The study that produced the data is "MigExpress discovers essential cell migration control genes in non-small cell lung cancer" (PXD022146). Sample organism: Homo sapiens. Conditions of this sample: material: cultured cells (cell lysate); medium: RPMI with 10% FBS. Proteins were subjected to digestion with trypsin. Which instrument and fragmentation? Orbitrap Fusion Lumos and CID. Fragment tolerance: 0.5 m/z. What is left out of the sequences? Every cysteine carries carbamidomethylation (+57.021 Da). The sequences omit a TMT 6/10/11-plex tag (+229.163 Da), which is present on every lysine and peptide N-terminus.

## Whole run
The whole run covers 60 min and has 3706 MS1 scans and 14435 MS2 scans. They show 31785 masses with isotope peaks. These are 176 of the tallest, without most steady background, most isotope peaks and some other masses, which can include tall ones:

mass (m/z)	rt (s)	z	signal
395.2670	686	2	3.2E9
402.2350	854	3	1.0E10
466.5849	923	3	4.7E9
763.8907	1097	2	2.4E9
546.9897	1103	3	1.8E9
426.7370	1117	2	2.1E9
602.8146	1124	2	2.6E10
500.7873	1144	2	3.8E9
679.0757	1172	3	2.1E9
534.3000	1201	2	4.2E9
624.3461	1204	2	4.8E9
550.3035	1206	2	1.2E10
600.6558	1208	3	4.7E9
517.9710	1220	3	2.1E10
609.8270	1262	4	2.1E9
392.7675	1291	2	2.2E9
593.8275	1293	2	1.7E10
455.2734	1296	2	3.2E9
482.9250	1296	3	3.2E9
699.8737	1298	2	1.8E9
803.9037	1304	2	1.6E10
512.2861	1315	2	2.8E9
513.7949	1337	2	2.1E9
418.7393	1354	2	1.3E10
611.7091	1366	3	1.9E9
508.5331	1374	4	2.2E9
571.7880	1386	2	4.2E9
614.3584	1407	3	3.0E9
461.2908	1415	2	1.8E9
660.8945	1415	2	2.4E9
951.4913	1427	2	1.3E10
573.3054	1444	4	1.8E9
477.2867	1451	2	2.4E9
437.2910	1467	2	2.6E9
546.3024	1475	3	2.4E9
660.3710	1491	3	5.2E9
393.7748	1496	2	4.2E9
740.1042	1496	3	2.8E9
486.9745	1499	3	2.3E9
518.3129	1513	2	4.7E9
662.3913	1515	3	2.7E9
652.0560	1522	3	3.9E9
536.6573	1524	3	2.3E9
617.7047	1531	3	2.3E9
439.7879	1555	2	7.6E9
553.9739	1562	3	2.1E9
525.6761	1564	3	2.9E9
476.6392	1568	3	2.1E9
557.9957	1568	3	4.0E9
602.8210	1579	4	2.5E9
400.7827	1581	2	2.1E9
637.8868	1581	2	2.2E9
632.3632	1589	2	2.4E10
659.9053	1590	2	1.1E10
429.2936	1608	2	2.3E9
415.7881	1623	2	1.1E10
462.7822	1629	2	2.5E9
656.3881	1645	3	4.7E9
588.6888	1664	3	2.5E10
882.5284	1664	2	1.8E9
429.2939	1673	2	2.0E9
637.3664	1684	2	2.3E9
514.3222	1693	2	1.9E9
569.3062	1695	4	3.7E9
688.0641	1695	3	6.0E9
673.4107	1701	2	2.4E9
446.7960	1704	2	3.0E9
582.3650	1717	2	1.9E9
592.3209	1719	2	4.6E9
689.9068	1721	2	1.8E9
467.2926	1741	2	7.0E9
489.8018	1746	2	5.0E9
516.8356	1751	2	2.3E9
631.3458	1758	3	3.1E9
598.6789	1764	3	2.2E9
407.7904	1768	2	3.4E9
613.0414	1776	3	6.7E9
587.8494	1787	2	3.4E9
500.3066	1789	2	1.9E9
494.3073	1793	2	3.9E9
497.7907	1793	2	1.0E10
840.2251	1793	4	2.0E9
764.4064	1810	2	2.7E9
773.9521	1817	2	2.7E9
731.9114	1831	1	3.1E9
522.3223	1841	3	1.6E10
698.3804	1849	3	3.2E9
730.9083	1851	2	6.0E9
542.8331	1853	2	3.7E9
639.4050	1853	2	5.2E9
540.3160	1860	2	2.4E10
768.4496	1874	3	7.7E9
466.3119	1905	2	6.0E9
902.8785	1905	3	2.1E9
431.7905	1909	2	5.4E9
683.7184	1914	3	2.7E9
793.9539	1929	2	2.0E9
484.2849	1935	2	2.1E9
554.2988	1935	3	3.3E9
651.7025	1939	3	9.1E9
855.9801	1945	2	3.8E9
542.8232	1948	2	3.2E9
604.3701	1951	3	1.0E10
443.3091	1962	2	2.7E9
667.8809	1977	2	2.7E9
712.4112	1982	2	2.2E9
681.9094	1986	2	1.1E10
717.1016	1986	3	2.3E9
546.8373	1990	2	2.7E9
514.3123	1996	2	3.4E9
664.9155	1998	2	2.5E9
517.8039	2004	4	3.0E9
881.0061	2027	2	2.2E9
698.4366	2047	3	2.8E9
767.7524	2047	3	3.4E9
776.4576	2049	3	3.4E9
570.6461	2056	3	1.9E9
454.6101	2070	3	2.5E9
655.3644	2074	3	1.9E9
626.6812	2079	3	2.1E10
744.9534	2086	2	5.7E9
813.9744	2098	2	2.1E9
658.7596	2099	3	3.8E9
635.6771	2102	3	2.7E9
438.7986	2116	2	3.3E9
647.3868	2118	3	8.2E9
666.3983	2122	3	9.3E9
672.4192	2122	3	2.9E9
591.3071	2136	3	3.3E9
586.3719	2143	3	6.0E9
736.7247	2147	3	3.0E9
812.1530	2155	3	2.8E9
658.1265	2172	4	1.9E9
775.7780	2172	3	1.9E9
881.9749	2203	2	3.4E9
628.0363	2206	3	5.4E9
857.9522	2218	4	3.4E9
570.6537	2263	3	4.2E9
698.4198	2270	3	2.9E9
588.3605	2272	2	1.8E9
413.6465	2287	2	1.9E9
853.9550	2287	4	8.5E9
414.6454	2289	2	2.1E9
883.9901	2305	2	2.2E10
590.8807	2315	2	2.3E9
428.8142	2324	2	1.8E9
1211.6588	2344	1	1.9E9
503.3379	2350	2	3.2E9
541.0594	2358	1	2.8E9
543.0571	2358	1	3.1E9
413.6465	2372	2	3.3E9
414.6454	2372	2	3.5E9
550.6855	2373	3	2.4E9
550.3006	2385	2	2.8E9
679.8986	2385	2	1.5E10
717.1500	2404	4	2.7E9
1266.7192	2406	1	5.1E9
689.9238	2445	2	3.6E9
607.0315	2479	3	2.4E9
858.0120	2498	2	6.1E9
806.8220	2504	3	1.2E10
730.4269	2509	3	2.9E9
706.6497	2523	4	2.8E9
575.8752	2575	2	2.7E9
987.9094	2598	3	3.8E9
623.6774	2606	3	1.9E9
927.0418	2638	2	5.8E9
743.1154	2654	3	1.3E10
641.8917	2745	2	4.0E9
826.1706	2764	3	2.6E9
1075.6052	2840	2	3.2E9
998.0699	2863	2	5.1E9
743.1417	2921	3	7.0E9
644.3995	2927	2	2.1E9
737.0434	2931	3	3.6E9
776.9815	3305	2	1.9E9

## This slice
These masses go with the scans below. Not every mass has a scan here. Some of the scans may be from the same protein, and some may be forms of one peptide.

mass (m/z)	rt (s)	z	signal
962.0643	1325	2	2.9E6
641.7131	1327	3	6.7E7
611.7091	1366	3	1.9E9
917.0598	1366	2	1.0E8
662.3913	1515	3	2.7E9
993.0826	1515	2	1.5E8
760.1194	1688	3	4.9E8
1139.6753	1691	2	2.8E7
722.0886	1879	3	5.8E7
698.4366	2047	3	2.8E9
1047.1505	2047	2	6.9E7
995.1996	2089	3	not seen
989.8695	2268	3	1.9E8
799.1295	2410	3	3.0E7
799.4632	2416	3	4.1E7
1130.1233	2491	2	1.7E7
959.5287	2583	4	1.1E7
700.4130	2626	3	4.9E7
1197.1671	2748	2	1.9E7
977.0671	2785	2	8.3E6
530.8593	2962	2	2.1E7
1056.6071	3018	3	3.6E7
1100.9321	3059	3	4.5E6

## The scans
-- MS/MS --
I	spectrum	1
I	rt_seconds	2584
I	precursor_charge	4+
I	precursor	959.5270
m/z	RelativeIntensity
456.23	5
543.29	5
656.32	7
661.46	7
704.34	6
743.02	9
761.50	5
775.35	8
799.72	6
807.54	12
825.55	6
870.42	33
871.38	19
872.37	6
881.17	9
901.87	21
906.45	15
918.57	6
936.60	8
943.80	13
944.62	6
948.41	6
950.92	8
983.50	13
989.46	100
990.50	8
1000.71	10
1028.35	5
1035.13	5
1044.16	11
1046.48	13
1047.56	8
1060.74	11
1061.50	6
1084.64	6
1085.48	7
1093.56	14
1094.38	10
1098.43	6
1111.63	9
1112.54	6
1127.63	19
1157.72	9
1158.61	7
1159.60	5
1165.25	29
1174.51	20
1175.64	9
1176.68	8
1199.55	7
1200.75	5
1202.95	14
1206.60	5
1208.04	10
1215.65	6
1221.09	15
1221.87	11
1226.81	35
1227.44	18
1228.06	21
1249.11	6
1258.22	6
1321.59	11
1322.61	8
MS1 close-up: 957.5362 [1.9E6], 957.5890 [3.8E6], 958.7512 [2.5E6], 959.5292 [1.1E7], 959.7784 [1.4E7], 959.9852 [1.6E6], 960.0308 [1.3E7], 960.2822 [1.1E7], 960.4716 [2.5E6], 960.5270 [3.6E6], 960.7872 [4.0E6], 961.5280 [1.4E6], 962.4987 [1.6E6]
What it could be:
* LLSLVDSAGQRDETGNNSVQTVFQGTLAATKR (0.99)
Source protein: E3 ubiquitin-protein ligase RNF213 (RNF213, Q63HN8)
Annotated peaks:
| m/z | ion |
|---|---|
| 456.23 | b2 |
| 543.29 | b3 |
| 656.32 | b4 |
| 704.34 | y4 |
| 743.02 | b12²⁺ |
| 761.50 | y12²⁺ |
| 775.35 | y5 |
| 807.54 | b13²⁺ |
| 870.42 | b6 |
| 918.57 | y15²⁺ |
| 943.80 | b16²⁺ |
| 989.46 | y7 |
| 990.50 | y7 M+1 |
| 1000.71 | b17²⁺ |
| 1044.16 | b18²⁺ |
| 1046.48 | y8 |
| 1047.56 | y8 M+1 |
| 1060.74 | y28³⁺ or y18²⁺ |
| 1085.48 | b9 |
| 1093.56 | b19²⁺ |
| 1111.63 | y19²⁺ |
| 1157.72 | b20²⁺ |
| 1174.51 | y9 |
| 1175.64 | y9 M+1 |
| 1208.04 | b21²⁺ |
| 1221.09 | b31³⁺ |
| 1321.59 | y10 |
| 1322.61 | y10 M+1 |

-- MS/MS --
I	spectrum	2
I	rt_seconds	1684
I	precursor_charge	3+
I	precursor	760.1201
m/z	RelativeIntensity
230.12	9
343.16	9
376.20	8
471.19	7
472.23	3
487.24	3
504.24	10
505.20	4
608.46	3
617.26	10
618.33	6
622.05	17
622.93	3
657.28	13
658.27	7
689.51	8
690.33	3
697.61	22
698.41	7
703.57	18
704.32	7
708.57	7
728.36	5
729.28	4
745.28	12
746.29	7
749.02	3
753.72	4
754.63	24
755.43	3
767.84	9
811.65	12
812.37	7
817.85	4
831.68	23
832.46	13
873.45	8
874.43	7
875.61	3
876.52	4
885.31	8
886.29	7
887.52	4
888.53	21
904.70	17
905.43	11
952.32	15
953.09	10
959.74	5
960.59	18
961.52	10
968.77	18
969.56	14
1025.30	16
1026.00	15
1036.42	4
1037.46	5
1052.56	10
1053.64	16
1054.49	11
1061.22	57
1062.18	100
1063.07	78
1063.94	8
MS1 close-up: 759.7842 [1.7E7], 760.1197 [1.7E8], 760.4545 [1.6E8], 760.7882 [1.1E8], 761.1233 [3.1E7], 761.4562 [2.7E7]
What it could be:
* LQGEVEKYQQLQK (0.99)
Source protein: Prefoldin subunit 6 (PFDN6, O15212)
Annotated peaks:
| m/z | ion |
|---|---|
| 343.16 | b1 |
| 376.20 | y1 |
| 471.19 | b2 |
| 472.23 | b2 M+1 |
| 487.24 | y2-NH3 |
| 504.24 | y2 |
| 505.20 | y2 M+1 |
| 617.26 | y3 |
| 622.05 | b7²⁺ |
| 657.28 | b4 |
| 658.27 | b4 M+1 |
| 697.61 | y7²⁺ |
| 703.57 | b8²⁺ |
| 745.28 | y4 |
| 746.29 | y4 M+1 |
| 767.84 | b9²⁺ |
| 811.65 | y9²⁺ |
| 831.68 | b10²⁺ |
| 873.45 | y5 |
| 885.31 | b6 |
| 904.70 | y11²⁺ |
| 952.32 | b12²⁺ |
| 968.77 | y12²⁺ |
| 1036.42 | y6 |

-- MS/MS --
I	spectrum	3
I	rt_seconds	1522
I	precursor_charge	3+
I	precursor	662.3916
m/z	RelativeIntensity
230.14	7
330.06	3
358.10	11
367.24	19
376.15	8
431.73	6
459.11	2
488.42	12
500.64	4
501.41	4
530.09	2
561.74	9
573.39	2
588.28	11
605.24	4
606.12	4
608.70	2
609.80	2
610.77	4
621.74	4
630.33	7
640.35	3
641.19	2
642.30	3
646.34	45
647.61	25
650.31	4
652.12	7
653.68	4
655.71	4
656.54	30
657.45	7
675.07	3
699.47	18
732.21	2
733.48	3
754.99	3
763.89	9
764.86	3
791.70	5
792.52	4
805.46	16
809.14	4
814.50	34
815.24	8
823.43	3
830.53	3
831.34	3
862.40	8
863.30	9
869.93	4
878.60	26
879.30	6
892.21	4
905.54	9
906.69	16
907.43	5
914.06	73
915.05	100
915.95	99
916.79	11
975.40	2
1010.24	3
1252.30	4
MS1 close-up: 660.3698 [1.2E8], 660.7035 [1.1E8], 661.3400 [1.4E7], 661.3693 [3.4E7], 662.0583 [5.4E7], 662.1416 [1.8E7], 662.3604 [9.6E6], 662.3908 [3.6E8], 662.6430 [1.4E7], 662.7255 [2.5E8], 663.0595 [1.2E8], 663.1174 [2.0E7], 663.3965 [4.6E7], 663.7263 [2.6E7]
What it could be:
* QTESTSFLEKK (0.99)
Source protein: Proteasome subunit alpha type-6 (PSMA6, P60900)
Annotated peaks:
| m/z | ion |
|---|---|
| 330.06 | a1 |
| 358.10 | b1 |
| 367.24 | y2²⁺ |
| 376.15 | y1 |
| 459.11 | b2 |
| 488.42 | y4²⁺ |
| 561.74 | y5²⁺ |
| 588.28 | b3 |
| 605.24 | y6²⁺ |
| 655.71 | y7²⁺ |
| 656.54 | p-H2O³⁺ |
| 699.47 | y8²⁺ |
| 733.48 | y2 |
| 763.89 | y9²⁺ |
| 805.46 | b10²⁺ or y10-H2O²⁺ |
| 814.50 | y10²⁺ |
| 862.40 | y3 |
| 863.30 | b6 |

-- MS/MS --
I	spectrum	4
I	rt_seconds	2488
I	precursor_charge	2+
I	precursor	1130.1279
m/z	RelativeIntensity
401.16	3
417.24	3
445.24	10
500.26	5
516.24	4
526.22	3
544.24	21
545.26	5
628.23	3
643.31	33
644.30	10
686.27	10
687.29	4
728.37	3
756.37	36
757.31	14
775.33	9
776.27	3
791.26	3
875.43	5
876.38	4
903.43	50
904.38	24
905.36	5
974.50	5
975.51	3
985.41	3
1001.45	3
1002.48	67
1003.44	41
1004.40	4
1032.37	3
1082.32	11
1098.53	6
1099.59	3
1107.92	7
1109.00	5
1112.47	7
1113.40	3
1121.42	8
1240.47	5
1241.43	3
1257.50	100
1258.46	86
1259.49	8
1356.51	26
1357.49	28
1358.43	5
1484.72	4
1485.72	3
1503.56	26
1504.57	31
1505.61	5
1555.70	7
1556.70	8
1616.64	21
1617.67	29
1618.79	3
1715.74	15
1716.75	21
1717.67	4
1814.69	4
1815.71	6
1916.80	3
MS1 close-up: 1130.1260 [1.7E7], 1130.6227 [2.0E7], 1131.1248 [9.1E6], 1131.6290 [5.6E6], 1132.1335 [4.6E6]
What it could be:
* NTVVLFVPQQEAW(+15.99)VVER (0.65)
Source protein: Stomatin-like protein 2, mitochondrial (STOML2, Q9UJZ1), if the peptide is right
Annotated peaks:
| m/z | ion |
|---|---|
| 417.24 | a2 |
| 445.24 | b2 |
| 516.24 | a3 |
| 526.22 | b3-H2O |
| 544.24 | b3 |
| 545.26 | b3 M+1 |
| 643.31 | b4 |
| 644.30 | b4 M+1 |
| 686.27 | y5-H2O |
| 728.37 | a5 |
| 756.37 | b5 |
| 775.33 | y6 |
| 776.27 | y6 M+1 |
| 875.43 | a6 |
| 903.43 | b6 |
| 904.38 | y7 |
| 905.36 | y7 M+1 |
| 974.50 | a7 |
| 985.41 | b7-NH3 |
| 1002.48 | b7 |
| 1003.44 | b7 M+1 |
| 1032.37 | y8 |
| 1099.59 | b8 |
| 1240.47 | y10-NH3 |
| 1241.43 | y10-NH3 M+1 |
| 1257.50 | y10 |
| 1258.46 | y10 M+1 |
| 1356.51 | y11 |
| 1484.72 | b11 |
| 1503.56 | y12 |
| 1555.70 | b12 |
| 1556.70 | b12 M+1 |
| 1616.64 | y13 |
| 1715.74 | y14 |

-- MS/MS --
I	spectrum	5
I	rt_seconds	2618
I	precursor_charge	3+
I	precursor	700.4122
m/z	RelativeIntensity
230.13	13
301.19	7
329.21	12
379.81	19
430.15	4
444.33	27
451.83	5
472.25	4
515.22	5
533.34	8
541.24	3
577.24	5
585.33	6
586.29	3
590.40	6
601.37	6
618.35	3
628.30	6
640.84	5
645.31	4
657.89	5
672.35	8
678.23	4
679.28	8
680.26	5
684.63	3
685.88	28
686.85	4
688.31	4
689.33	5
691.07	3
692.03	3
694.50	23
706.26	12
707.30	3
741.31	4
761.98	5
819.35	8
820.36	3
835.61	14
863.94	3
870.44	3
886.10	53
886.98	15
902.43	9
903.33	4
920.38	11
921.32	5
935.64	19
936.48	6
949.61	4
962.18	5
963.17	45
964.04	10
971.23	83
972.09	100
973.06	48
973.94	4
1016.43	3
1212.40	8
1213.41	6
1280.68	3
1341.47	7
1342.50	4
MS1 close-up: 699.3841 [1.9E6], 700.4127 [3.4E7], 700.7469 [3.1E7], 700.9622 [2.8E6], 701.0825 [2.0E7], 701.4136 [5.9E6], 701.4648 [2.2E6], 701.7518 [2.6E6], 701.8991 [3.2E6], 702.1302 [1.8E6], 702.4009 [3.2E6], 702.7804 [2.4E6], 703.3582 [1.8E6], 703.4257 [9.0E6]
What it could be:
* VTFELTYEELLKR (0.99)
Source protein: Inter-alpha-trypsin inhibitor heavy chain H3 (ITIH3, Q06033)
Annotated peaks:
| m/z | ion |
|---|---|
| 301.19 | a1 |
| 329.21 | b1 |
| 379.81 | y4²⁺ |
| 430.15 | b2 |
| 444.33 | y5²⁺ |
| 515.22 | y2-NH3 |
| 533.34 | b7-H2O²⁺ |
| 577.24 | b3 |
| 590.40 | y7²⁺ |
| 628.30 | y3-NH3 |
| 640.84 | y8²⁺ |
| 645.31 | y3 |
| 694.50 | p-H2O³⁺ |
| 706.26 | b4 |
| 707.30 | b4 M+1 |
| 761.98 | y10²⁺ |
| 819.35 | b5 |
| 820.36 | b5 M+1 |
| 835.61 | y11²⁺ |
| 870.44 | y5-NH3 |
| 886.10 | y12²⁺ |
| 902.43 | b6-H2O |
| 903.33 | b6-H2O M+1 |
| 920.38 | b6 |
| 921.32 | b6 M+1 |
| 963.17 | b12²⁺ |
| 1016.43 | y6 |
| 1212.40 | b8 |
| 1213.41 | b8 M+1 |
| 1280.68 | y8 |
| 1341.47 | b9 |
| 1342.50 | b9 M+1 |

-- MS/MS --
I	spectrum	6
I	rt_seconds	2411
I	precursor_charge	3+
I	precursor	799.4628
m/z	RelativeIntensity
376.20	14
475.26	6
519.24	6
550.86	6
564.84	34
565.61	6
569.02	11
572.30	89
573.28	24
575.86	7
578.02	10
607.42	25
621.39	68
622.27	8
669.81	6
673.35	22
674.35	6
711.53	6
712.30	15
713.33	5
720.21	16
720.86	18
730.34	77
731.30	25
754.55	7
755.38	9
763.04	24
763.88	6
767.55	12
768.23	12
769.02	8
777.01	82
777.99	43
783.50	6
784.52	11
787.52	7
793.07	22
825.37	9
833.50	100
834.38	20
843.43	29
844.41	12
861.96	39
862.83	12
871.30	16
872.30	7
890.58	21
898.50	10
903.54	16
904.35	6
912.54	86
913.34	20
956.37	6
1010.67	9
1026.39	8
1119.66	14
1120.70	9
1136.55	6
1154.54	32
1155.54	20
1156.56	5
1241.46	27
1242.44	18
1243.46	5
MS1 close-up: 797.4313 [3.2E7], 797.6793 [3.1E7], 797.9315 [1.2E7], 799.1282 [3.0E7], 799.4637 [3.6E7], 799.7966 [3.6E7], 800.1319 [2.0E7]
What it could be:
* DRCPLPCIPTLIGTPVK via the M+1 peak (0.99)
Source protein: Rac GTPase-activating protein 1 (RACGAP1, Q9H0H5)
Annotated peaks:
| m/z | ion |
|---|---|
| 376.20 | y1 |
| 475.26 | y2 |
| 564.84 | b7²⁺ |
| 572.30 | y3 |
| 573.28 | y3 M+1 |
| 578.02 | y9²⁺ |
| 621.39 | b8²⁺ |
| 669.81 | b9²⁺ |
| 673.35 | y4 |
| 674.35 | y4 M+1 |
| 720.86 | b10²⁺ |
| 730.34 | y5 |
| 731.30 | y5 M+1 |
| 763.04 | y12²⁺ |
| 777.01 | b11²⁺ |
| 793.07 | p-H2O³⁺ |
| 833.50 | b12²⁺ |
| 843.43 | y6 |
| 844.41 | y6 M+1 |
| 861.96 | b13²⁺ |
| 871.30 | b5 |
| 872.30 | b5 M+1 |
| 903.54 | b14-H2O²⁺ |
| 912.54 | b14²⁺ |
| 1010.67 | b16²⁺ |
| 1026.39 | y16²⁺ |
| 1136.55 | y9-H2O |
| 1154.54 | y9 |
| 1155.54 | y9 M+1 |
| 1241.46 | b8 |
| 1242.44 | b8 M+1 |

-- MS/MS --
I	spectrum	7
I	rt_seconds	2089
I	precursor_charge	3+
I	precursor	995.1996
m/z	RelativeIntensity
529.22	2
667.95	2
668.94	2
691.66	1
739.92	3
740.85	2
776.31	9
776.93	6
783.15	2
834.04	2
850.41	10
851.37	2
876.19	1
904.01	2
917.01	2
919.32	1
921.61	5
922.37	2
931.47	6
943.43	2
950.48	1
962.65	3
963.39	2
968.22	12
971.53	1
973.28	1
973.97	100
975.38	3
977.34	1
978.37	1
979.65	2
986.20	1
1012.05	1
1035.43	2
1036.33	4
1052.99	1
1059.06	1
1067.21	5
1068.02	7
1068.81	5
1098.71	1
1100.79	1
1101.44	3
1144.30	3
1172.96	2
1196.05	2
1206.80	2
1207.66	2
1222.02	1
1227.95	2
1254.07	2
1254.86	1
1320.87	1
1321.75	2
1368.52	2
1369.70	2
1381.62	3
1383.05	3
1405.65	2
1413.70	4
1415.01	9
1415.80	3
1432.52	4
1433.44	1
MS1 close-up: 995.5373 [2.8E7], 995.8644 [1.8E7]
What it could be:
* LGEM(+15.99)WNNLNDSEKQPYITK (0.90)
Source protein: High mobility group protein B3 (HMGB3, O15347)
Annotated peaks:
| m/z | ion |
|---|---|
| 776.31 | y9²⁺ |
| 834.04 | y10²⁺ |
| 850.41 | y5 |
| 851.37 | y5 M+1 |
| 1254.07 | b17²⁺ |
| 1432.52 | b10 |
| 1433.44 | b10 M+1 |

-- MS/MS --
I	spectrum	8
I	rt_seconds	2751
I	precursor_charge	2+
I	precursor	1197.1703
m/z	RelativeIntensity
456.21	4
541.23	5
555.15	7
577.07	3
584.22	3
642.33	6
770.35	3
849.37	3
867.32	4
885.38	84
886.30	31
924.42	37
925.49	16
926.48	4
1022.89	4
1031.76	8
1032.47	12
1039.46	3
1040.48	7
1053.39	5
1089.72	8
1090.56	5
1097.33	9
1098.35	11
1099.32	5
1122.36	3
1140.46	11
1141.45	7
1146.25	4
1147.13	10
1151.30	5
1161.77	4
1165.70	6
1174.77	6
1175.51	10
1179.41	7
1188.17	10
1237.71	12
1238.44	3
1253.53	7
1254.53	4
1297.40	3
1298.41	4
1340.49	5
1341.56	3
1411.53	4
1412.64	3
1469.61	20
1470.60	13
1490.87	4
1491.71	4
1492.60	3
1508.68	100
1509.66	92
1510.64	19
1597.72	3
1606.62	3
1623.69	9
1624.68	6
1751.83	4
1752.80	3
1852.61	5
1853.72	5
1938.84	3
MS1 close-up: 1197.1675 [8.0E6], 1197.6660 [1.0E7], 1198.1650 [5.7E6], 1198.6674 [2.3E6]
What it could be:
* TPLTQDPASITDNLLQLPAR (0.99)
Source protein: Splicing factor ESS-2 homolog (ESS2, Q96DF8)
Annotated peaks:
| m/z | ion |
|---|---|
| 456.21 | y4 |
| 541.23 | b3 |
| 584.22 | y5 |
| 642.33 | b4 |
| 770.35 | b5 |
| 867.32 | b6-H2O |
| 885.38 | b6 |
| 886.30 | b6 M+1 |
| 924.42 | y8 |
| 925.49 | y8 M+1 |
| 1022.89 | y19-H2O²⁺ |
| 1032.47 | y19²⁺ |
| 1039.46 | y9 |
| 1053.39 | b8 |
| 1140.46 | b9 or y10 |
| 1188.17 | p-H2O²⁺ |
| 1340.49 | y12 |
| 1341.56 | y12 M+1 |
| 1411.53 | y13 |
| 1412.64 | y13 M+1 |
| 1469.61 | b12 |
| 1470.60 | b12 M+1 |
| 1491.71 | y14-NH3 |
| 1492.60 | y14-NH3 M+1 |
| 1508.68 | y14 |
| 1509.66 | y14 M+1 |
| 1606.62 | y15-NH3 |
| 1623.69 | y15 |
| 1624.68 | y15 M+1 |
| 1751.83 | y16 |
| 1752.80 | y16 M+1 |

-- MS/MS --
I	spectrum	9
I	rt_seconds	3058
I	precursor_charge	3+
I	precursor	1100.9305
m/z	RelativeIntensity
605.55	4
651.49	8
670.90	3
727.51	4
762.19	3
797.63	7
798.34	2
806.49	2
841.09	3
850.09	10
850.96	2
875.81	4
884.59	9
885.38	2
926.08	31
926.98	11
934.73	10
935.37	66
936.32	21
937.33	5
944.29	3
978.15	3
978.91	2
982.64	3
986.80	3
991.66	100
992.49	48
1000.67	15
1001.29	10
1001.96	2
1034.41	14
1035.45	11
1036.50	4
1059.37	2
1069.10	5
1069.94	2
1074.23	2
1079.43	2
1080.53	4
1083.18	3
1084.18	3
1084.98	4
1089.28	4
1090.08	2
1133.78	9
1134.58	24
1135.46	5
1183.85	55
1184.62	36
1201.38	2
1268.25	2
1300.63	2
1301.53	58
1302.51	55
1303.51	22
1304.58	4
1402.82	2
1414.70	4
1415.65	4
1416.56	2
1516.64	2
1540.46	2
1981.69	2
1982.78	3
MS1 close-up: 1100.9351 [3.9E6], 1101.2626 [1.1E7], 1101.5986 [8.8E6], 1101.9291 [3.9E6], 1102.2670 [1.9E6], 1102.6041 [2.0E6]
What it could be:
* THLSEEVLAMLSASSTLPAVVPAGCSSK (0.90)
Source protein: Pogo transposable element with ZNF domain (POGZ, Q7Z3K3)
Annotated peaks:
| m/z | ion |
|---|---|
| 651.49 | y11²⁺ |
| 670.90 | b10²⁺ |
| 727.51 | b11²⁺ |
| 841.09 | b14-H2O²⁺ |
| 850.09 | b14²⁺ |
| 884.59 | b15-H2O²⁺ |
| 934.73 | b16-H2O²⁺ |
| 935.37 | y7 |
| 936.32 | y7 M+1 |
| 991.66 | b17-H2O²⁺ |
| 1000.67 | b17²⁺ |
| 1034.41 | y8 |
| 1035.45 | y8 M+1 |
| 1134.58 | b20²⁺ |
| 1183.85 | b21²⁺ |
| 1301.53 | y11 |
| 1302.51 | y11 M+1 |
| 1414.70 | y12 |
| 1415.65 | y12 M+1 |

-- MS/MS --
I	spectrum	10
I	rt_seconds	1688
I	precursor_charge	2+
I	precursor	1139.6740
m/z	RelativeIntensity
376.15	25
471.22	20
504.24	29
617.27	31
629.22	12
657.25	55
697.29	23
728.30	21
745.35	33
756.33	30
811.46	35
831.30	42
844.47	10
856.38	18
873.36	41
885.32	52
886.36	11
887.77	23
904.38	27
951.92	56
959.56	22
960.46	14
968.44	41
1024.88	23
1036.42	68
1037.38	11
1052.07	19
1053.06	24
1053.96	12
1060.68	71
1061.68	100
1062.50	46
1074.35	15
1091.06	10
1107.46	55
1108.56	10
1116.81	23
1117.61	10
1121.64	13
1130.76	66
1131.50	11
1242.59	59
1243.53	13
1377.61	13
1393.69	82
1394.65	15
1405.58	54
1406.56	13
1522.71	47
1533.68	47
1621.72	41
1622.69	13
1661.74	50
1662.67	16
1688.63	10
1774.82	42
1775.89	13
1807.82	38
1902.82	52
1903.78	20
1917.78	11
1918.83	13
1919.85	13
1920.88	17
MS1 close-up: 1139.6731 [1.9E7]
Same neutral mass as scan 2, at another charge and at about the same time. Shared peaks include scan 2's y3, y4, y5, y6, y7²⁺, y9²⁺, y11²⁺ and y12²⁺.
What it could be:
* LQGEVEKYQQLQK (0.99)
Source protein: Prefoldin subunit 6 (PFDN6, O15212)
Annotated peaks:
| m/z | ion |
|---|---|
| 376.15 | y1 |
| 471.22 | b2 |
| 504.24 | y2 |
| 617.27 | y3 |
| 629.22 | a4 |
| 657.25 | b4 |
| 697.29 | y7²⁺ |
| 728.30 | a5 or y4-NH3 |
| 745.35 | y4 |
| 756.33 | b5 |
| 811.46 | y9²⁺ |
| 831.30 | b10²⁺ |
| 856.38 | y5-NH3 |
| 873.36 | y5 |
| 885.32 | b6 |
| 886.36 | b6 M+1 |
| 904.38 | y11²⁺ |
| 951.92 | b12²⁺ |
| 959.56 | y12-H2O²⁺ |
| 968.44 | y12²⁺ |
| 1036.42 | y6 |
| 1037.38 | y6 M+1 |
| 1130.76 | p-H2O²⁺ |
| 1131.50 | p-NH3²⁺ |
| 1242.59 | b7 |
| 1243.53 | b7 M+1 |
| 1377.61 | a8 |
| 1393.69 | y7 |
| 1394.65 | y7 M+1 |
| 1405.58 | b8 |
| 1406.56 | b8 M+1 |
| 1522.71 | y8 |
| 1533.68 | b9 |
| 1621.72 | y9 |
| 1622.69 | y9 M+1 |
| 1661.74 | b10 |
| 1662.67 | b10 M+1 |
| 1774.82 | b11 |
| 1775.89 | b11 M+1 |
| 1807.82 | y11 |
| 1902.82 | b12 |
| 1903.78 | b12 M+1 |

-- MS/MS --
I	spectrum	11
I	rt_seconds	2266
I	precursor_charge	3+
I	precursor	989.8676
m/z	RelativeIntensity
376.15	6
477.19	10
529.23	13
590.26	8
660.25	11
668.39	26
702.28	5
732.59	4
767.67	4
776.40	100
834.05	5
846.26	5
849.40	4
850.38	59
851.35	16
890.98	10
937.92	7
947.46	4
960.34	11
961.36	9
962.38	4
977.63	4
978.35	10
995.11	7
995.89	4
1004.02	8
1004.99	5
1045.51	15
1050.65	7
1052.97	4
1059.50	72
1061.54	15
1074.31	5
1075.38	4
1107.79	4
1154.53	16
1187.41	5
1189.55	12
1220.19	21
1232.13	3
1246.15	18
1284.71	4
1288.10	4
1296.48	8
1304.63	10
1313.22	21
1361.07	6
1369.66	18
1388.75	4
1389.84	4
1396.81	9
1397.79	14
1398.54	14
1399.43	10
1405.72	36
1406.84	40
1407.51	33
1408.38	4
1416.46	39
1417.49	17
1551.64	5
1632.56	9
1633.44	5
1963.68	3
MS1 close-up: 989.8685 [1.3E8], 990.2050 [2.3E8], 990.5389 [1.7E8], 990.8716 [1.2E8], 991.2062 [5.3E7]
Relative to scan 7, this peptide measures about 16.00 Da lighter. The peaks in common include scan 7's y5, y9²⁺ and y10²⁺. Moved by the same mass, divided by the ion's charge: scan 7's b10 to 1416.46, b17²⁺ to 1246.15.
What it could be:
* LGEMWNNLNDSEKQPYITK (0.99)
Source protein: High mobility group protein B3 (HMGB3, O15347)
Annotated peaks:
| m/z | ion |
|---|---|
| 376.15 | y1 |
| 477.19 | y2 |
| 529.23 | b3 |
| 590.26 | y3 |
| 660.25 | b4 |
| 668.39 | y7²⁺ |
| 776.40 | y9²⁺ |
| 834.05 | y10²⁺ |
| 846.26 | b5 |
| 850.38 | y5 |
| 851.35 | y5 M+1 |
| 890.98 | y11²⁺ |
| 947.46 | y12²⁺ |
| 960.34 | b6 |
| 978.35 | y6 |
| 1050.65 | b14-H2O²⁺ |
| 1059.50 | b14²⁺ |
| 1061.54 | y14²⁺ |
| 1074.31 | b7 |
| 1075.38 | b7 M+1 |
| 1154.53 | y15²⁺ |
| 1187.41 | b8 |
| 1189.55 | b16²⁺ |
| 1220.19 | y16²⁺ |
| 1246.15 | b17²⁺ |
| 1284.71 | y17²⁺ |
| 1296.48 | b18²⁺ |
| 1304.63 | y18-NH3²⁺ or y18-H2O²⁺ |
| 1313.22 | y18²⁺ |
| 1398.54 | b10-H2O |
| 1399.43 | b10-H2O M+1 |
| 1416.46 | b10 |
| 1417.49 | b10 M+1 |
| 1632.56 | b12 |
| 1633.44 | b12 M+1 |

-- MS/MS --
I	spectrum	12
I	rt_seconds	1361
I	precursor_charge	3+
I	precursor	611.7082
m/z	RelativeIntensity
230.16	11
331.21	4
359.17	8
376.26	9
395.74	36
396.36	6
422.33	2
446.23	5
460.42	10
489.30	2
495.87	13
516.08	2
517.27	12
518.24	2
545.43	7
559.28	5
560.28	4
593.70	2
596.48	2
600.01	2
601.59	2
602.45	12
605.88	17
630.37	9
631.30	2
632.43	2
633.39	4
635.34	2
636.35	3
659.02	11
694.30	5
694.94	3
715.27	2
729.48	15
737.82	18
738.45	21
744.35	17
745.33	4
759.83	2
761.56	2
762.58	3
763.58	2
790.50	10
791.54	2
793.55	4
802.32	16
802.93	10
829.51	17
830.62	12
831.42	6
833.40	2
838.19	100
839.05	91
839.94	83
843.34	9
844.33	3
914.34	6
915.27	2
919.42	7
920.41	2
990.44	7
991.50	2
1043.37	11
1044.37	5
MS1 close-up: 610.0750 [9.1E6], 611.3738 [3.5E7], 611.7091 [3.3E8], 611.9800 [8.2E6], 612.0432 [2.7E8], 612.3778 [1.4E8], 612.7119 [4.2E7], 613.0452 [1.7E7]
What it could be:
* ESAINVAEGKK (0.99)
Source protein: Stomatin-like protein 2, mitochondrial (STOML2, Q9UJZ1)
Annotated peaks:
| m/z | ion |
|---|---|
| 331.21 | a1 |
| 376.26 | y1 |
| 395.74 | y3²⁺ |
| 446.23 | b2 |
| 460.42 | y4²⁺ |
| 489.30 | a3 |
| 495.87 | y5²⁺ |
| 517.27 | b3 |
| 518.24 | b3 M+1 |
| 545.43 | y6²⁺ |
| 602.45 | y7²⁺ |
| 605.88 | p-H2O³⁺ |
| 630.37 | b4 |
| 631.30 | b4 M+1 |
| 659.02 | y8²⁺ |
| 694.30 | y9²⁺ |
| 729.48 | b10²⁺ |
| 738.45 | y10²⁺ |
| 744.35 | b5 |
| 745.33 | b5 M+1 |
| 790.50 | y3 |
| 791.54 | y3 M+1 |
| 843.34 | b6 |
| 844.33 | b6 M+1 |
| 914.34 | b7 |
| 915.27 | b7 M+1 |
| 1043.37 | b8 |
| 1044.37 | b8 M+1 |

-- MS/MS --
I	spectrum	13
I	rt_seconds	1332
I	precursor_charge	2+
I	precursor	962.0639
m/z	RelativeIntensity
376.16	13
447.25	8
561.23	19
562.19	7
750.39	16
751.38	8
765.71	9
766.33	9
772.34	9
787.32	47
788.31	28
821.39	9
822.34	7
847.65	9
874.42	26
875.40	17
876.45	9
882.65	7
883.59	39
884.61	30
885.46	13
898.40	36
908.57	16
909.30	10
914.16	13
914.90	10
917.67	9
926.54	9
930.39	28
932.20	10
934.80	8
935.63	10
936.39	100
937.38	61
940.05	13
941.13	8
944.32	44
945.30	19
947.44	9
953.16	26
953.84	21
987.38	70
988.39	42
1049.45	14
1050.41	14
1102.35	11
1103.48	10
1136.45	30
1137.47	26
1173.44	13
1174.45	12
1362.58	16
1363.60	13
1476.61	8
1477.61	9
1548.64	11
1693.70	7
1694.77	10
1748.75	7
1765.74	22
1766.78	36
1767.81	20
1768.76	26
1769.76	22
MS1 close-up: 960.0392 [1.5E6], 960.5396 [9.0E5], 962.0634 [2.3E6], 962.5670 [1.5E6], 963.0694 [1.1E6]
What it could be:
* YKADLSPENAK (0.99)
Source protein: E3 ubiquitin-protein ligase RNF213 (RNF213, Q63HN8)
Annotated peaks:
| m/z | ion |
|---|---|
| 376.16 | y1 |
| 447.25 | y2 |
| 561.23 | y3 |
| 562.19 | y3 M+1 |
| 750.39 | b2 |
| 751.38 | b2 M+1 |
| 787.32 | y5 |
| 788.31 | y5 M+1 |
| 821.39 | b3 |
| 874.42 | y6 |
| 875.40 | y6 M+1 |
| 936.39 | b4 |
| 937.38 | b4 M+1 |
| 953.16 | p-H2O²⁺ |
| 987.38 | y7 |
| 988.39 | y7 M+1 |
| 1049.45 | b5 |
| 1102.35 | y8 |
| 1136.45 | b6 |
| 1137.47 | b6 M+1 |
| 1173.44 | y9 |
| 1174.45 | y9 M+1 |
| 1362.58 | b8 |
| 1363.60 | b8 M+1 |
| 1476.61 | b9 |

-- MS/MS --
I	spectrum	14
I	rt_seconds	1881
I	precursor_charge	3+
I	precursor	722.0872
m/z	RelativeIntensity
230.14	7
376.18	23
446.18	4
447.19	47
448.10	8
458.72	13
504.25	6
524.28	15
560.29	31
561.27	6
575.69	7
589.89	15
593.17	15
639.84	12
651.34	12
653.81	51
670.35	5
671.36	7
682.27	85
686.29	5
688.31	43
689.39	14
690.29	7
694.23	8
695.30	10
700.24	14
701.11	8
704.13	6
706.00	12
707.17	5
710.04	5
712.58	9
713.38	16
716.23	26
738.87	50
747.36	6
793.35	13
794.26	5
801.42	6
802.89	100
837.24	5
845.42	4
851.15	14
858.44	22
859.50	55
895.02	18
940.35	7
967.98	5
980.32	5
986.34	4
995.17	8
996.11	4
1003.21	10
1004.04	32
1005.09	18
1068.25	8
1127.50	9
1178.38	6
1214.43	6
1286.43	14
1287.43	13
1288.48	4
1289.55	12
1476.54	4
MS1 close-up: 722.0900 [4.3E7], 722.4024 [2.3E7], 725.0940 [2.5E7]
What it could be:
* AKEEMMQGIQIAK (0.99)
Source protein: Kinesin-like protein KIF14 (KIF14, Q15058)
Annotated peaks:
| m/z | ion |
|---|---|
| 376.18 | y1 |
| 447.19 | y2 |
| 448.10 | y2 M+1 |
| 458.72 | b4²⁺ |
| 524.28 | b5²⁺ |
| 560.29 | y3 |
| 561.27 | y3 M+1 |
| 589.89 | b6²⁺ |
| 653.81 | b7²⁺ |
| 670.35 | y4-H2O |
| 671.36 | y4-NH3 |
| 682.27 | b8²⁺ |
| 688.31 | y4 |
| 716.23 | p-H2O³⁺ |
| 738.87 | b9²⁺ |
| 801.42 | y5 |
| 802.89 | b10²⁺ |
| 858.44 | y6 |
| 859.50 | b11²⁺ |
| 895.02 | b12²⁺ |
| 1289.55 | b7-NH3 |

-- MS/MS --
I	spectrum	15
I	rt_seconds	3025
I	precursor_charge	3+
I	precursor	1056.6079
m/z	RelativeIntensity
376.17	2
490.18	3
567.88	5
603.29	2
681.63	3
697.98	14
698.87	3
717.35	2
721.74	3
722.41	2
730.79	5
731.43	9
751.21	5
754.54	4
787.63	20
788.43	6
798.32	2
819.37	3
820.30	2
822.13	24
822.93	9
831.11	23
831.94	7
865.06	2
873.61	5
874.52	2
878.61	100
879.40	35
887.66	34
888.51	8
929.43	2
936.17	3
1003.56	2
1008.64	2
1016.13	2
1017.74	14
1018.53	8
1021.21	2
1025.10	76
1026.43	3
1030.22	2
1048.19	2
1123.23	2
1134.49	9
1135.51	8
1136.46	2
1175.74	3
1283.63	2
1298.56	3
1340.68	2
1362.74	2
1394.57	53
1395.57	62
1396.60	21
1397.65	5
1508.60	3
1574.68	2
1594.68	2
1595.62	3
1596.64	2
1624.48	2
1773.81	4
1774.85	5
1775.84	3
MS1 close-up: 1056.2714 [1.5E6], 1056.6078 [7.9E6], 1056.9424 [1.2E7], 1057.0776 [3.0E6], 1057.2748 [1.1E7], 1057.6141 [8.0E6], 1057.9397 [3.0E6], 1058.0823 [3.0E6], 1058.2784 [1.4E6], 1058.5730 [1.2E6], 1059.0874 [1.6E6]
What it could be:
* KNVEPFTSVLSLPYPFASEINK (0.99)
Source protein: Large ribosomal subunit protein uL1m (MRPL1, Q9BYD6)
Annotated peaks:
| m/z | ion |
|---|---|
| 490.18 | y2 |
| 567.88 | y8²⁺ |
| 681.63 | b8²⁺ |
| 697.98 | y10²⁺ |
| 731.43 | b9²⁺ |
| 754.54 | y11²⁺ |
| 787.63 | b10²⁺ |
| 819.37 | y5 |
| 820.30 | y5 M+1 |
| 822.13 | b11-H2O²⁺ |
| 831.11 | b11²⁺ |
| 873.61 | y6-NH3 |
| 874.52 | y6-NH3 M+1 |
| 878.61 | b12-H2O²⁺ |
| 887.66 | b12²⁺ |
| 936.17 | b13²⁺ |
| 1017.74 | b14²⁺ |
| 1134.49 | y8 |
| 1394.57 | y10 |
| 1594.68 | y12 |
| 1595.62 | y12 M+1 |

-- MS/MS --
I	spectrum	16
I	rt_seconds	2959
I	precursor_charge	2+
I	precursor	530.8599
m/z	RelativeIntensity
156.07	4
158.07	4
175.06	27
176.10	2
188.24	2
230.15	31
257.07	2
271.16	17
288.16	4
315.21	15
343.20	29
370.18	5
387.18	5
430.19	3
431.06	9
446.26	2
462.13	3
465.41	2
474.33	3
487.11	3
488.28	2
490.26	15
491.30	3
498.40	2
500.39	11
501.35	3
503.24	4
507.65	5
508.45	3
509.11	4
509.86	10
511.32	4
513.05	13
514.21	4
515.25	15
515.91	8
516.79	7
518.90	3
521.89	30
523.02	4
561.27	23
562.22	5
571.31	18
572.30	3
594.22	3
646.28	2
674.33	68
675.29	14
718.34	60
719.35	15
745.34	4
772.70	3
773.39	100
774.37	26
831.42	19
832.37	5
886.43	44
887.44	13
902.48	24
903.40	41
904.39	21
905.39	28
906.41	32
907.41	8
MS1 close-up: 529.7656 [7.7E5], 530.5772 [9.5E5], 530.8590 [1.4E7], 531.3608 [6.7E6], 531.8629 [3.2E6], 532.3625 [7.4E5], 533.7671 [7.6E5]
What it could be:
* LFALVLR (0.99)
Source protein: Integrator complex subunit 6-like (INTS6L, Q5JSJ4) (or a close relative)
Annotated peaks:
| m/z | ion |
|---|---|
| 158.07 | y1-NH3 |
| 175.06 | y1 |
| 271.16 | y2-NH3 |
| 288.16 | y2 |
| 315.21 | a1 |
| 343.20 | b1 |
| 370.18 | y3-NH3 |
| 387.18 | y3 |
| 490.26 | b2 |
| 491.30 | b2 M+1 |
| 500.39 | y4 |
| 501.35 | y4 M+1 |
| 521.89 | p-H2O²⁺ |
| 561.27 | b3 |
| 562.22 | b3 M+1 |
| 571.31 | y5 |
| 572.30 | y5 M+1 |
| 674.33 | b4 |
| 675.29 | b4 M+1 |
| 718.34 | y6 |
| 719.35 | y6 M+1 |
| 773.39 | b5 |
| 774.37 | b5 M+1 |
| 886.43 | b6 |
| 887.44 | b6 M+1 |

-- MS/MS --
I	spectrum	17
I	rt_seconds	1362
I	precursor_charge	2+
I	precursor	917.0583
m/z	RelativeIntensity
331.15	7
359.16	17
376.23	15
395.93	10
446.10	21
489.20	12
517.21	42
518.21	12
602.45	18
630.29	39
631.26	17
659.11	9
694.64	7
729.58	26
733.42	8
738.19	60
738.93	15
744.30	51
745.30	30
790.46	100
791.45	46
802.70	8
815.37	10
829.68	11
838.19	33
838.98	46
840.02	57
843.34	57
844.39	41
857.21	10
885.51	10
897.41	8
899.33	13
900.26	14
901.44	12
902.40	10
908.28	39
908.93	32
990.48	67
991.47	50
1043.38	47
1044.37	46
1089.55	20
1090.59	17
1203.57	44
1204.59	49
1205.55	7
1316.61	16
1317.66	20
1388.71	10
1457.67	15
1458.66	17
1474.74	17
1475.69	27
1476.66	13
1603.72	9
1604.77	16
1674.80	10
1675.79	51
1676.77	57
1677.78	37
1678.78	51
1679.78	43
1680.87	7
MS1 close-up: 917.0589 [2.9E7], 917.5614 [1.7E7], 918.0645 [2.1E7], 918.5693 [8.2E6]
The same neutral mass as scan 12, at another charge and at about the same time. Recurring here: that scan's b6, b8, y1, y3, y7²⁺, y8²⁺, y9²⁺ and y10²⁺.
What it could be:
* ESAINVAEGKK (0.99)
Source protein: Stomatin-like protein 2, mitochondrial (STOML2, Q9UJZ1)
Annotated peaks:
| m/z | ion |
|---|---|
| 331.15 | a1 |
| 359.16 | b1 or y1-NH3 |
| 376.23 | y1 |
| 446.10 | b2 |
| 489.20 | a3 |
| 517.21 | b3 |
| 518.21 | b3 M+1 |
| 602.45 | y7²⁺ |
| 630.29 | b4 |
| 631.26 | b4 M+1 |
| 659.11 | y8²⁺ |
| 694.64 | y9²⁺ |
| 733.42 | y2 |
| 738.19 | y10²⁺ |
| 744.30 | b5 |
| 745.30 | b5 M+1 |
| 790.46 | y3 |
| 791.45 | y3 M+1 |
| 815.37 | a6 |
| 843.34 | b6 |
| 897.41 | b7-NH3 |
| 908.28 | p-H2O²⁺ |
| 908.93 | p-NH3²⁺ |
| 990.48 | y5 |
| 991.47 | y5 M+1 |
| 1043.38 | b8 |
| 1089.55 | y6 |
| 1090.59 | y6 M+1 |
| 1203.57 | y7 |
| 1316.61 | y8 |
| 1457.67 | b10 |
| 1474.74 | y10 |

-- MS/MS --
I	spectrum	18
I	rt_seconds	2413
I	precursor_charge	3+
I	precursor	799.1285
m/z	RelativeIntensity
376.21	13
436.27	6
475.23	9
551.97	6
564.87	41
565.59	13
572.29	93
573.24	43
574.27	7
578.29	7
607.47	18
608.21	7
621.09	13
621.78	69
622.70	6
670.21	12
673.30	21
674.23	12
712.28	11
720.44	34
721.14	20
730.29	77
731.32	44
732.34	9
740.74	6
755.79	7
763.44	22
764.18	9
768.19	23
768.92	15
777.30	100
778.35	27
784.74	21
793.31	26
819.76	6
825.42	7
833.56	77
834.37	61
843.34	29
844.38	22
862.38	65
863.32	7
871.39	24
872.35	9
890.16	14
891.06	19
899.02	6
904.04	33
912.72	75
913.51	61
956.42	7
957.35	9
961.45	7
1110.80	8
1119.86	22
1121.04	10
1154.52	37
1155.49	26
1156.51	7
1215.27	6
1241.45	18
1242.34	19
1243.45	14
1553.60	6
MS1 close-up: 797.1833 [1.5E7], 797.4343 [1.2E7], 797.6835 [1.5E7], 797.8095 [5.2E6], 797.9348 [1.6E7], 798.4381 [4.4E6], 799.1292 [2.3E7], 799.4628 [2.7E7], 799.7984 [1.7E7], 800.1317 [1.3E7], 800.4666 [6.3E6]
What it could be:
* DRCPLPCIPTLIGTPVK (0.99)
Source protein: Rac GTPase-activating protein 1 (RACGAP1, Q9H0H5)
Annotated peaks:
| m/z | ion |
|---|---|
| 376.21 | y1 |
| 436.27 | b5²⁺ |
| 475.23 | y2 |
| 564.87 | b7²⁺ |
| 572.29 | y3 |
| 573.24 | y3 M+1 |
| 578.29 | y9²⁺ |
| 621.78 | b8²⁺ |
| 670.21 | b9²⁺ |
| 673.30 | y4 |
| 674.23 | y4 M+1 |
| 712.28 | y5-H2O |
| 720.44 | b10²⁺ |
| 730.29 | y5 |
| 731.32 | y5 M+1 |
| 763.44 | y12²⁺ |
| 777.30 | b11²⁺ |
| 793.31 | p-H2O³⁺ |
| 819.76 | y13²⁺ |
| 825.42 | y6-H2O |
| 833.56 | b12²⁺ |
| 843.34 | y6 |
| 862.38 | b13²⁺ |
| 871.39 | b5 |
| 872.35 | b5 M+1 |
| 912.72 | b14²⁺ |
| 956.42 | y7 |
| 961.45 | b15²⁺ |
| 1154.52 | y9 |
| 1155.49 | y9 M+1 |
| 1241.45 | b8 |

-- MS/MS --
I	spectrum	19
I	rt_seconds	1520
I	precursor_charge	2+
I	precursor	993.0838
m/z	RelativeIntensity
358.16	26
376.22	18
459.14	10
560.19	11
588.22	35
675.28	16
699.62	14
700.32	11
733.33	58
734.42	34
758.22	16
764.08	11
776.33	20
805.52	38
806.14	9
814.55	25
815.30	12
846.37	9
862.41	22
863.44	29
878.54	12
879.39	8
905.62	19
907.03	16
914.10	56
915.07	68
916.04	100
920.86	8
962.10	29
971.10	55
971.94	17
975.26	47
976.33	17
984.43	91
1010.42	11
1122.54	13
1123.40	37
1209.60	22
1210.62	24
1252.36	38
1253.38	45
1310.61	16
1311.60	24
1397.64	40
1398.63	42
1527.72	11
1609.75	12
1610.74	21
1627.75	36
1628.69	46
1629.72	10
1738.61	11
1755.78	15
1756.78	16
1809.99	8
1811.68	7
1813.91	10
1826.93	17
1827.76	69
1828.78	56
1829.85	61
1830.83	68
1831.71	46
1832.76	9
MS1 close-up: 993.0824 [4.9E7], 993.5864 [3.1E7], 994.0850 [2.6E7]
The same neutral mass as scan 3, at another charge and at about the same time. Shared peaks include scan 3's b3, b6, y1, y2, y3, y8²⁺, y9²⁺ and y10²⁺.
What it could be:
* QTESTSFLEKK (0.99)
Source protein: Proteasome subunit alpha type-6 (PSMA6, P60900)
Annotated peaks:
| m/z | ion |
|---|---|
| 358.16 | b1 |
| 376.22 | y1 |
| 459.14 | b2 |
| 560.19 | a3 |
| 588.22 | b3 |
| 675.28 | b4 |
| 699.62 | y8²⁺ |
| 733.33 | y2 |
| 734.42 | y2 M+1 |
| 758.22 | b5-H2O |
| 764.08 | y9²⁺ |
| 776.33 | b5 |
| 805.52 | b10²⁺ or y10-H2O²⁺ |
| 814.55 | y10²⁺ |
| 846.37 | b6-NH3 |
| 862.41 | y3 |
| 863.44 | b6 |
| 975.26 | y4 |
| 976.33 | y4 M+1 |
| 1010.42 | b7 |
| 1122.54 | y5 |
| 1123.40 | b8 |
| 1209.60 | y6 |
| 1252.36 | b9 |
| 1310.61 | y7 |
| 1397.64 | y8 |
| 1398.63 | y8 M+1 |
| 1609.75 | b10 |
| 1610.74 | y10-NH3 |
| 1627.75 | y10 |
| 1628.69 | y10 M+1 |

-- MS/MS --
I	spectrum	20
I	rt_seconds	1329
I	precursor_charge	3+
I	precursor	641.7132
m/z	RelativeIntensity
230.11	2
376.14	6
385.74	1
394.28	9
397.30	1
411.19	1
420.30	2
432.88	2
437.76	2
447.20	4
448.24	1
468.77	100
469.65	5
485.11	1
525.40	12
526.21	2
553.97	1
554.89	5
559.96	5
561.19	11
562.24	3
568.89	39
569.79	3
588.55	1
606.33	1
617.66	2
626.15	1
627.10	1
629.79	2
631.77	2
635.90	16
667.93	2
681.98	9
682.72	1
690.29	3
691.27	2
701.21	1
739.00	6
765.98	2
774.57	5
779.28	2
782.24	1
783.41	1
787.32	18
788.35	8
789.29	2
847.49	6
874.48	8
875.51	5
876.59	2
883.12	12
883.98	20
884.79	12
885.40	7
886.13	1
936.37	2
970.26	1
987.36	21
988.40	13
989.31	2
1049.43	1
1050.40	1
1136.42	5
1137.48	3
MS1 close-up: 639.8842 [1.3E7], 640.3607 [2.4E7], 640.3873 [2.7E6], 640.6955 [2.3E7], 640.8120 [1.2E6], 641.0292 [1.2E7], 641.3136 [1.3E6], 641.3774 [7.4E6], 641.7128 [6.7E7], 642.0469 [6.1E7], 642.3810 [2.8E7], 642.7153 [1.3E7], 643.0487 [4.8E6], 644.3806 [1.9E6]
The same neutral mass as scan 13, at another charge and at about the same time. Recurring here: that scan's b6, y1, y2, y3, y5, y6 and y7.
What it could be:
* YKADLSPENAK (0.99)
Source protein: E3 ubiquitin-protein ligase RNF213 (RNF213, Q63HN8)
Annotated peaks:
| m/z | ion |
|---|---|
| 376.14 | y1 |
| 394.28 | y5²⁺ |
| 447.20 | y2 |
| 448.24 | y2 M+1 |
| 468.77 | b4²⁺ |
| 525.40 | b5²⁺ |
| 561.19 | y3 |
| 562.24 | y3 M+1 |
| 568.89 | b6²⁺ |
| 635.90 | p-H2O³⁺ |
| 681.98 | b8²⁺ |
| 690.29 | y4 |
| 739.00 | b9²⁺ |
| 774.57 | b10²⁺ |
| 787.32 | y5 |
| 788.35 | y5 M+1 |
| 874.48 | y6 |
| 875.51 | y6 M+1 |
| 987.36 | y7 |
| 988.40 | y7 M+1 |
| 1136.42 | b6 |
| 1137.48 | b6 M+1 |

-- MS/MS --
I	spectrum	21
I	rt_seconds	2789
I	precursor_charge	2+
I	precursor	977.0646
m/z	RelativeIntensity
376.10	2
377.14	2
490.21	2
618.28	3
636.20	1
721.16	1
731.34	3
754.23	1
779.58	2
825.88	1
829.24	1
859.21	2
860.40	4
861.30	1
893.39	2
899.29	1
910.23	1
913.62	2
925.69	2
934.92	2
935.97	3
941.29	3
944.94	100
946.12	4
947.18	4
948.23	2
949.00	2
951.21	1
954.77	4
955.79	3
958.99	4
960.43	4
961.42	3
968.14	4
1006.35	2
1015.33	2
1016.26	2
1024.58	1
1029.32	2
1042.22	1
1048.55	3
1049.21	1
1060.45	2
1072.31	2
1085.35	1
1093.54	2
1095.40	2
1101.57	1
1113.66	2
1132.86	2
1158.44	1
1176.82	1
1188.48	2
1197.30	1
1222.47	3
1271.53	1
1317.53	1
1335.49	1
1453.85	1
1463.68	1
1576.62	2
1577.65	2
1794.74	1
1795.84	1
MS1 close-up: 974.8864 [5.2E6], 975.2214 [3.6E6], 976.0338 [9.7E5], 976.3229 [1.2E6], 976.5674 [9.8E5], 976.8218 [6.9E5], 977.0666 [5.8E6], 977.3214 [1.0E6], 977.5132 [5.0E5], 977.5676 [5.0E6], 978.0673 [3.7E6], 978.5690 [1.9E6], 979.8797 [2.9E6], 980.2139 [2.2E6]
What it could be:
* FLQLESLQELM(+15.99)K (0.99)
Source protein: Golgi-specific brefeldin A-resistance guanine nucleotide exchange factor 1 (GBF1, Q92538)
Annotated peaks:
| m/z | ion |
|---|---|
| 377.14 | b1 |
| 490.21 | b2 |
| 731.34 | b4 |
| 860.40 | b5 |
| 861.30 | b5 M+1 |
| 893.39 | y5 |
| 968.14 | p-H2O²⁺ |
| 1188.48 | b8 |
| 1222.47 | y8 |

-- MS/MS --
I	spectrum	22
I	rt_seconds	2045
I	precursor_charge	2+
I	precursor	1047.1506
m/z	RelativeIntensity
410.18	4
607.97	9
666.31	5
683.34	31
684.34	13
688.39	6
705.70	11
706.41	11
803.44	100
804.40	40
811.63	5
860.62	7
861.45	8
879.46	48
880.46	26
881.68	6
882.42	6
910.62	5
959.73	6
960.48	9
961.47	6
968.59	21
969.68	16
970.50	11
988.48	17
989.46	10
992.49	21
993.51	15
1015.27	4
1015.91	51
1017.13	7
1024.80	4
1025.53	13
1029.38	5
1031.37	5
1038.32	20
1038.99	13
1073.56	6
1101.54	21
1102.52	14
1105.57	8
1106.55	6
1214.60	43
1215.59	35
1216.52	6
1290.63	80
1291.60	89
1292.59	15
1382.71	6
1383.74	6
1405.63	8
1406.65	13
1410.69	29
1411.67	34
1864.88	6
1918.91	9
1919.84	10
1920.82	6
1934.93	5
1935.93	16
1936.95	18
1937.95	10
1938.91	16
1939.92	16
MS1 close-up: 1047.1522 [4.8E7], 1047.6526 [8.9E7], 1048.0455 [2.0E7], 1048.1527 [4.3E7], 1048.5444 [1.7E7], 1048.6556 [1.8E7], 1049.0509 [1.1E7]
What it could be:
* TKDGQILPVPNVVVR (0.99)
Source protein: Protein RCC2 (RCC2, Q9P258)
Annotated peaks:
| m/z | ion |
|---|---|
| 607.97 | b7²⁺ |
| 666.31 | y6-NH3 |
| 683.34 | y6 |
| 684.34 | y6 M+1 |
| 688.39 | b2 |
| 803.44 | b3 |
| 804.40 | b3 M+1 |
| 861.45 | y8-H2O or b12²⁺ |
| 879.46 | y8 |
| 880.46 | y8 M+1 |
| 882.42 | y14²⁺ |
| 910.62 | b13²⁺ |
| 960.48 | a5 |
| 988.48 | b5 |
| 989.46 | b5 M+1 |
| 992.49 | y9 |
| 993.51 | y9 M+1 |
| 1038.32 | p-H2O²⁺ |
| 1038.99 | p-NH3²⁺ |
| 1073.56 | a6 |
| 1101.54 | b6 |
| 1102.52 | b6 M+1 |
| 1105.57 | y10 |
| 1106.55 | y10 M+1 |
| 1214.60 | b7 |
| 1215.59 | b7 M+1 |
| 1290.63 | y12 |
| 1382.71 | a9 |
| 1405.63 | y13 |
| 1410.69 | b9 |

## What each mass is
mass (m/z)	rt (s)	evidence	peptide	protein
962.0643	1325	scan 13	YKADLSPENAK	RNF213
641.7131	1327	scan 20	YKADLSPENAK	RNF213
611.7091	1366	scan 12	ESAINVAEGKK	STOML2
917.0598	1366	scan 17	ESAINVAEGKK	STOML2
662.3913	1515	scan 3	QTESTSFLEKK	PSMA6
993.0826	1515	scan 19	QTESTSFLEKK	PSMA6
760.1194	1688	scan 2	LQGEVEKYQQLQK	PFDN6
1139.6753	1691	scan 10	LQGEVEKYQQLQK	PFDN6
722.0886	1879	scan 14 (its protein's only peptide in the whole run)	AKEEMMQGIQIAK	KIF14 (rests on one peptide)
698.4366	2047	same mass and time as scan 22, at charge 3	TKDGQILPVPNVVVR	RCC2
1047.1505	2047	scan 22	TKDGQILPVPNVVVR	RCC2
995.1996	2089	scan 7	LGEM(+15.99)WNNLNDSEKQPYITK	HMGB3
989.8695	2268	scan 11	LGEMWNNLNDSEKQPYITK	HMGB3
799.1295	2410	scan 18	DRCPLPCIPTLIGTPVK	RACGAP1
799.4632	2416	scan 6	DRCPLPCIPTLIGTPVK via the M+1 peak	RACGAP1
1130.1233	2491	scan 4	NTVVLFVPQQEAW(+15.99)VVER (uncertain)	STOML2, if the peptide is right
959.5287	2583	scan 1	LLSLVDSAGQRDETGNNSVQTVFQGTLAATKR	RNF213
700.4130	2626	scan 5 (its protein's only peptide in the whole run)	VTFELTYEELLKR	ITIH3 (rests on one peptide)
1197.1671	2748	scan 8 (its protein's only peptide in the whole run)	TPLTQDPASITDNLLQLPAR	ESS2 (rests on one peptide)
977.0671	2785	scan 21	FLQLESLQELM(+15.99)K	GBF1
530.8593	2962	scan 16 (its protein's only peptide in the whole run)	LFALVLR	INTS6L (or a close relative) (rests on one peptide)
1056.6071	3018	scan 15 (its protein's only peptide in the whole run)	KNVEPFTSVLSLPYPFASEINK	MRPL1 (rests on one peptide)
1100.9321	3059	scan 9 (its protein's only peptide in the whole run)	THLSEEVLAMLSASSTLPAVVPAGCSSK	POGZ (rests on one peptide)

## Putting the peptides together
- Scans 1, 13 and 20: 2 peptides of E3 ubiquitin-protein ligase RNF213 (RNF213, Q63HN8). These scans cover residues 881-912 and 5105-5115 of its 5207 residues.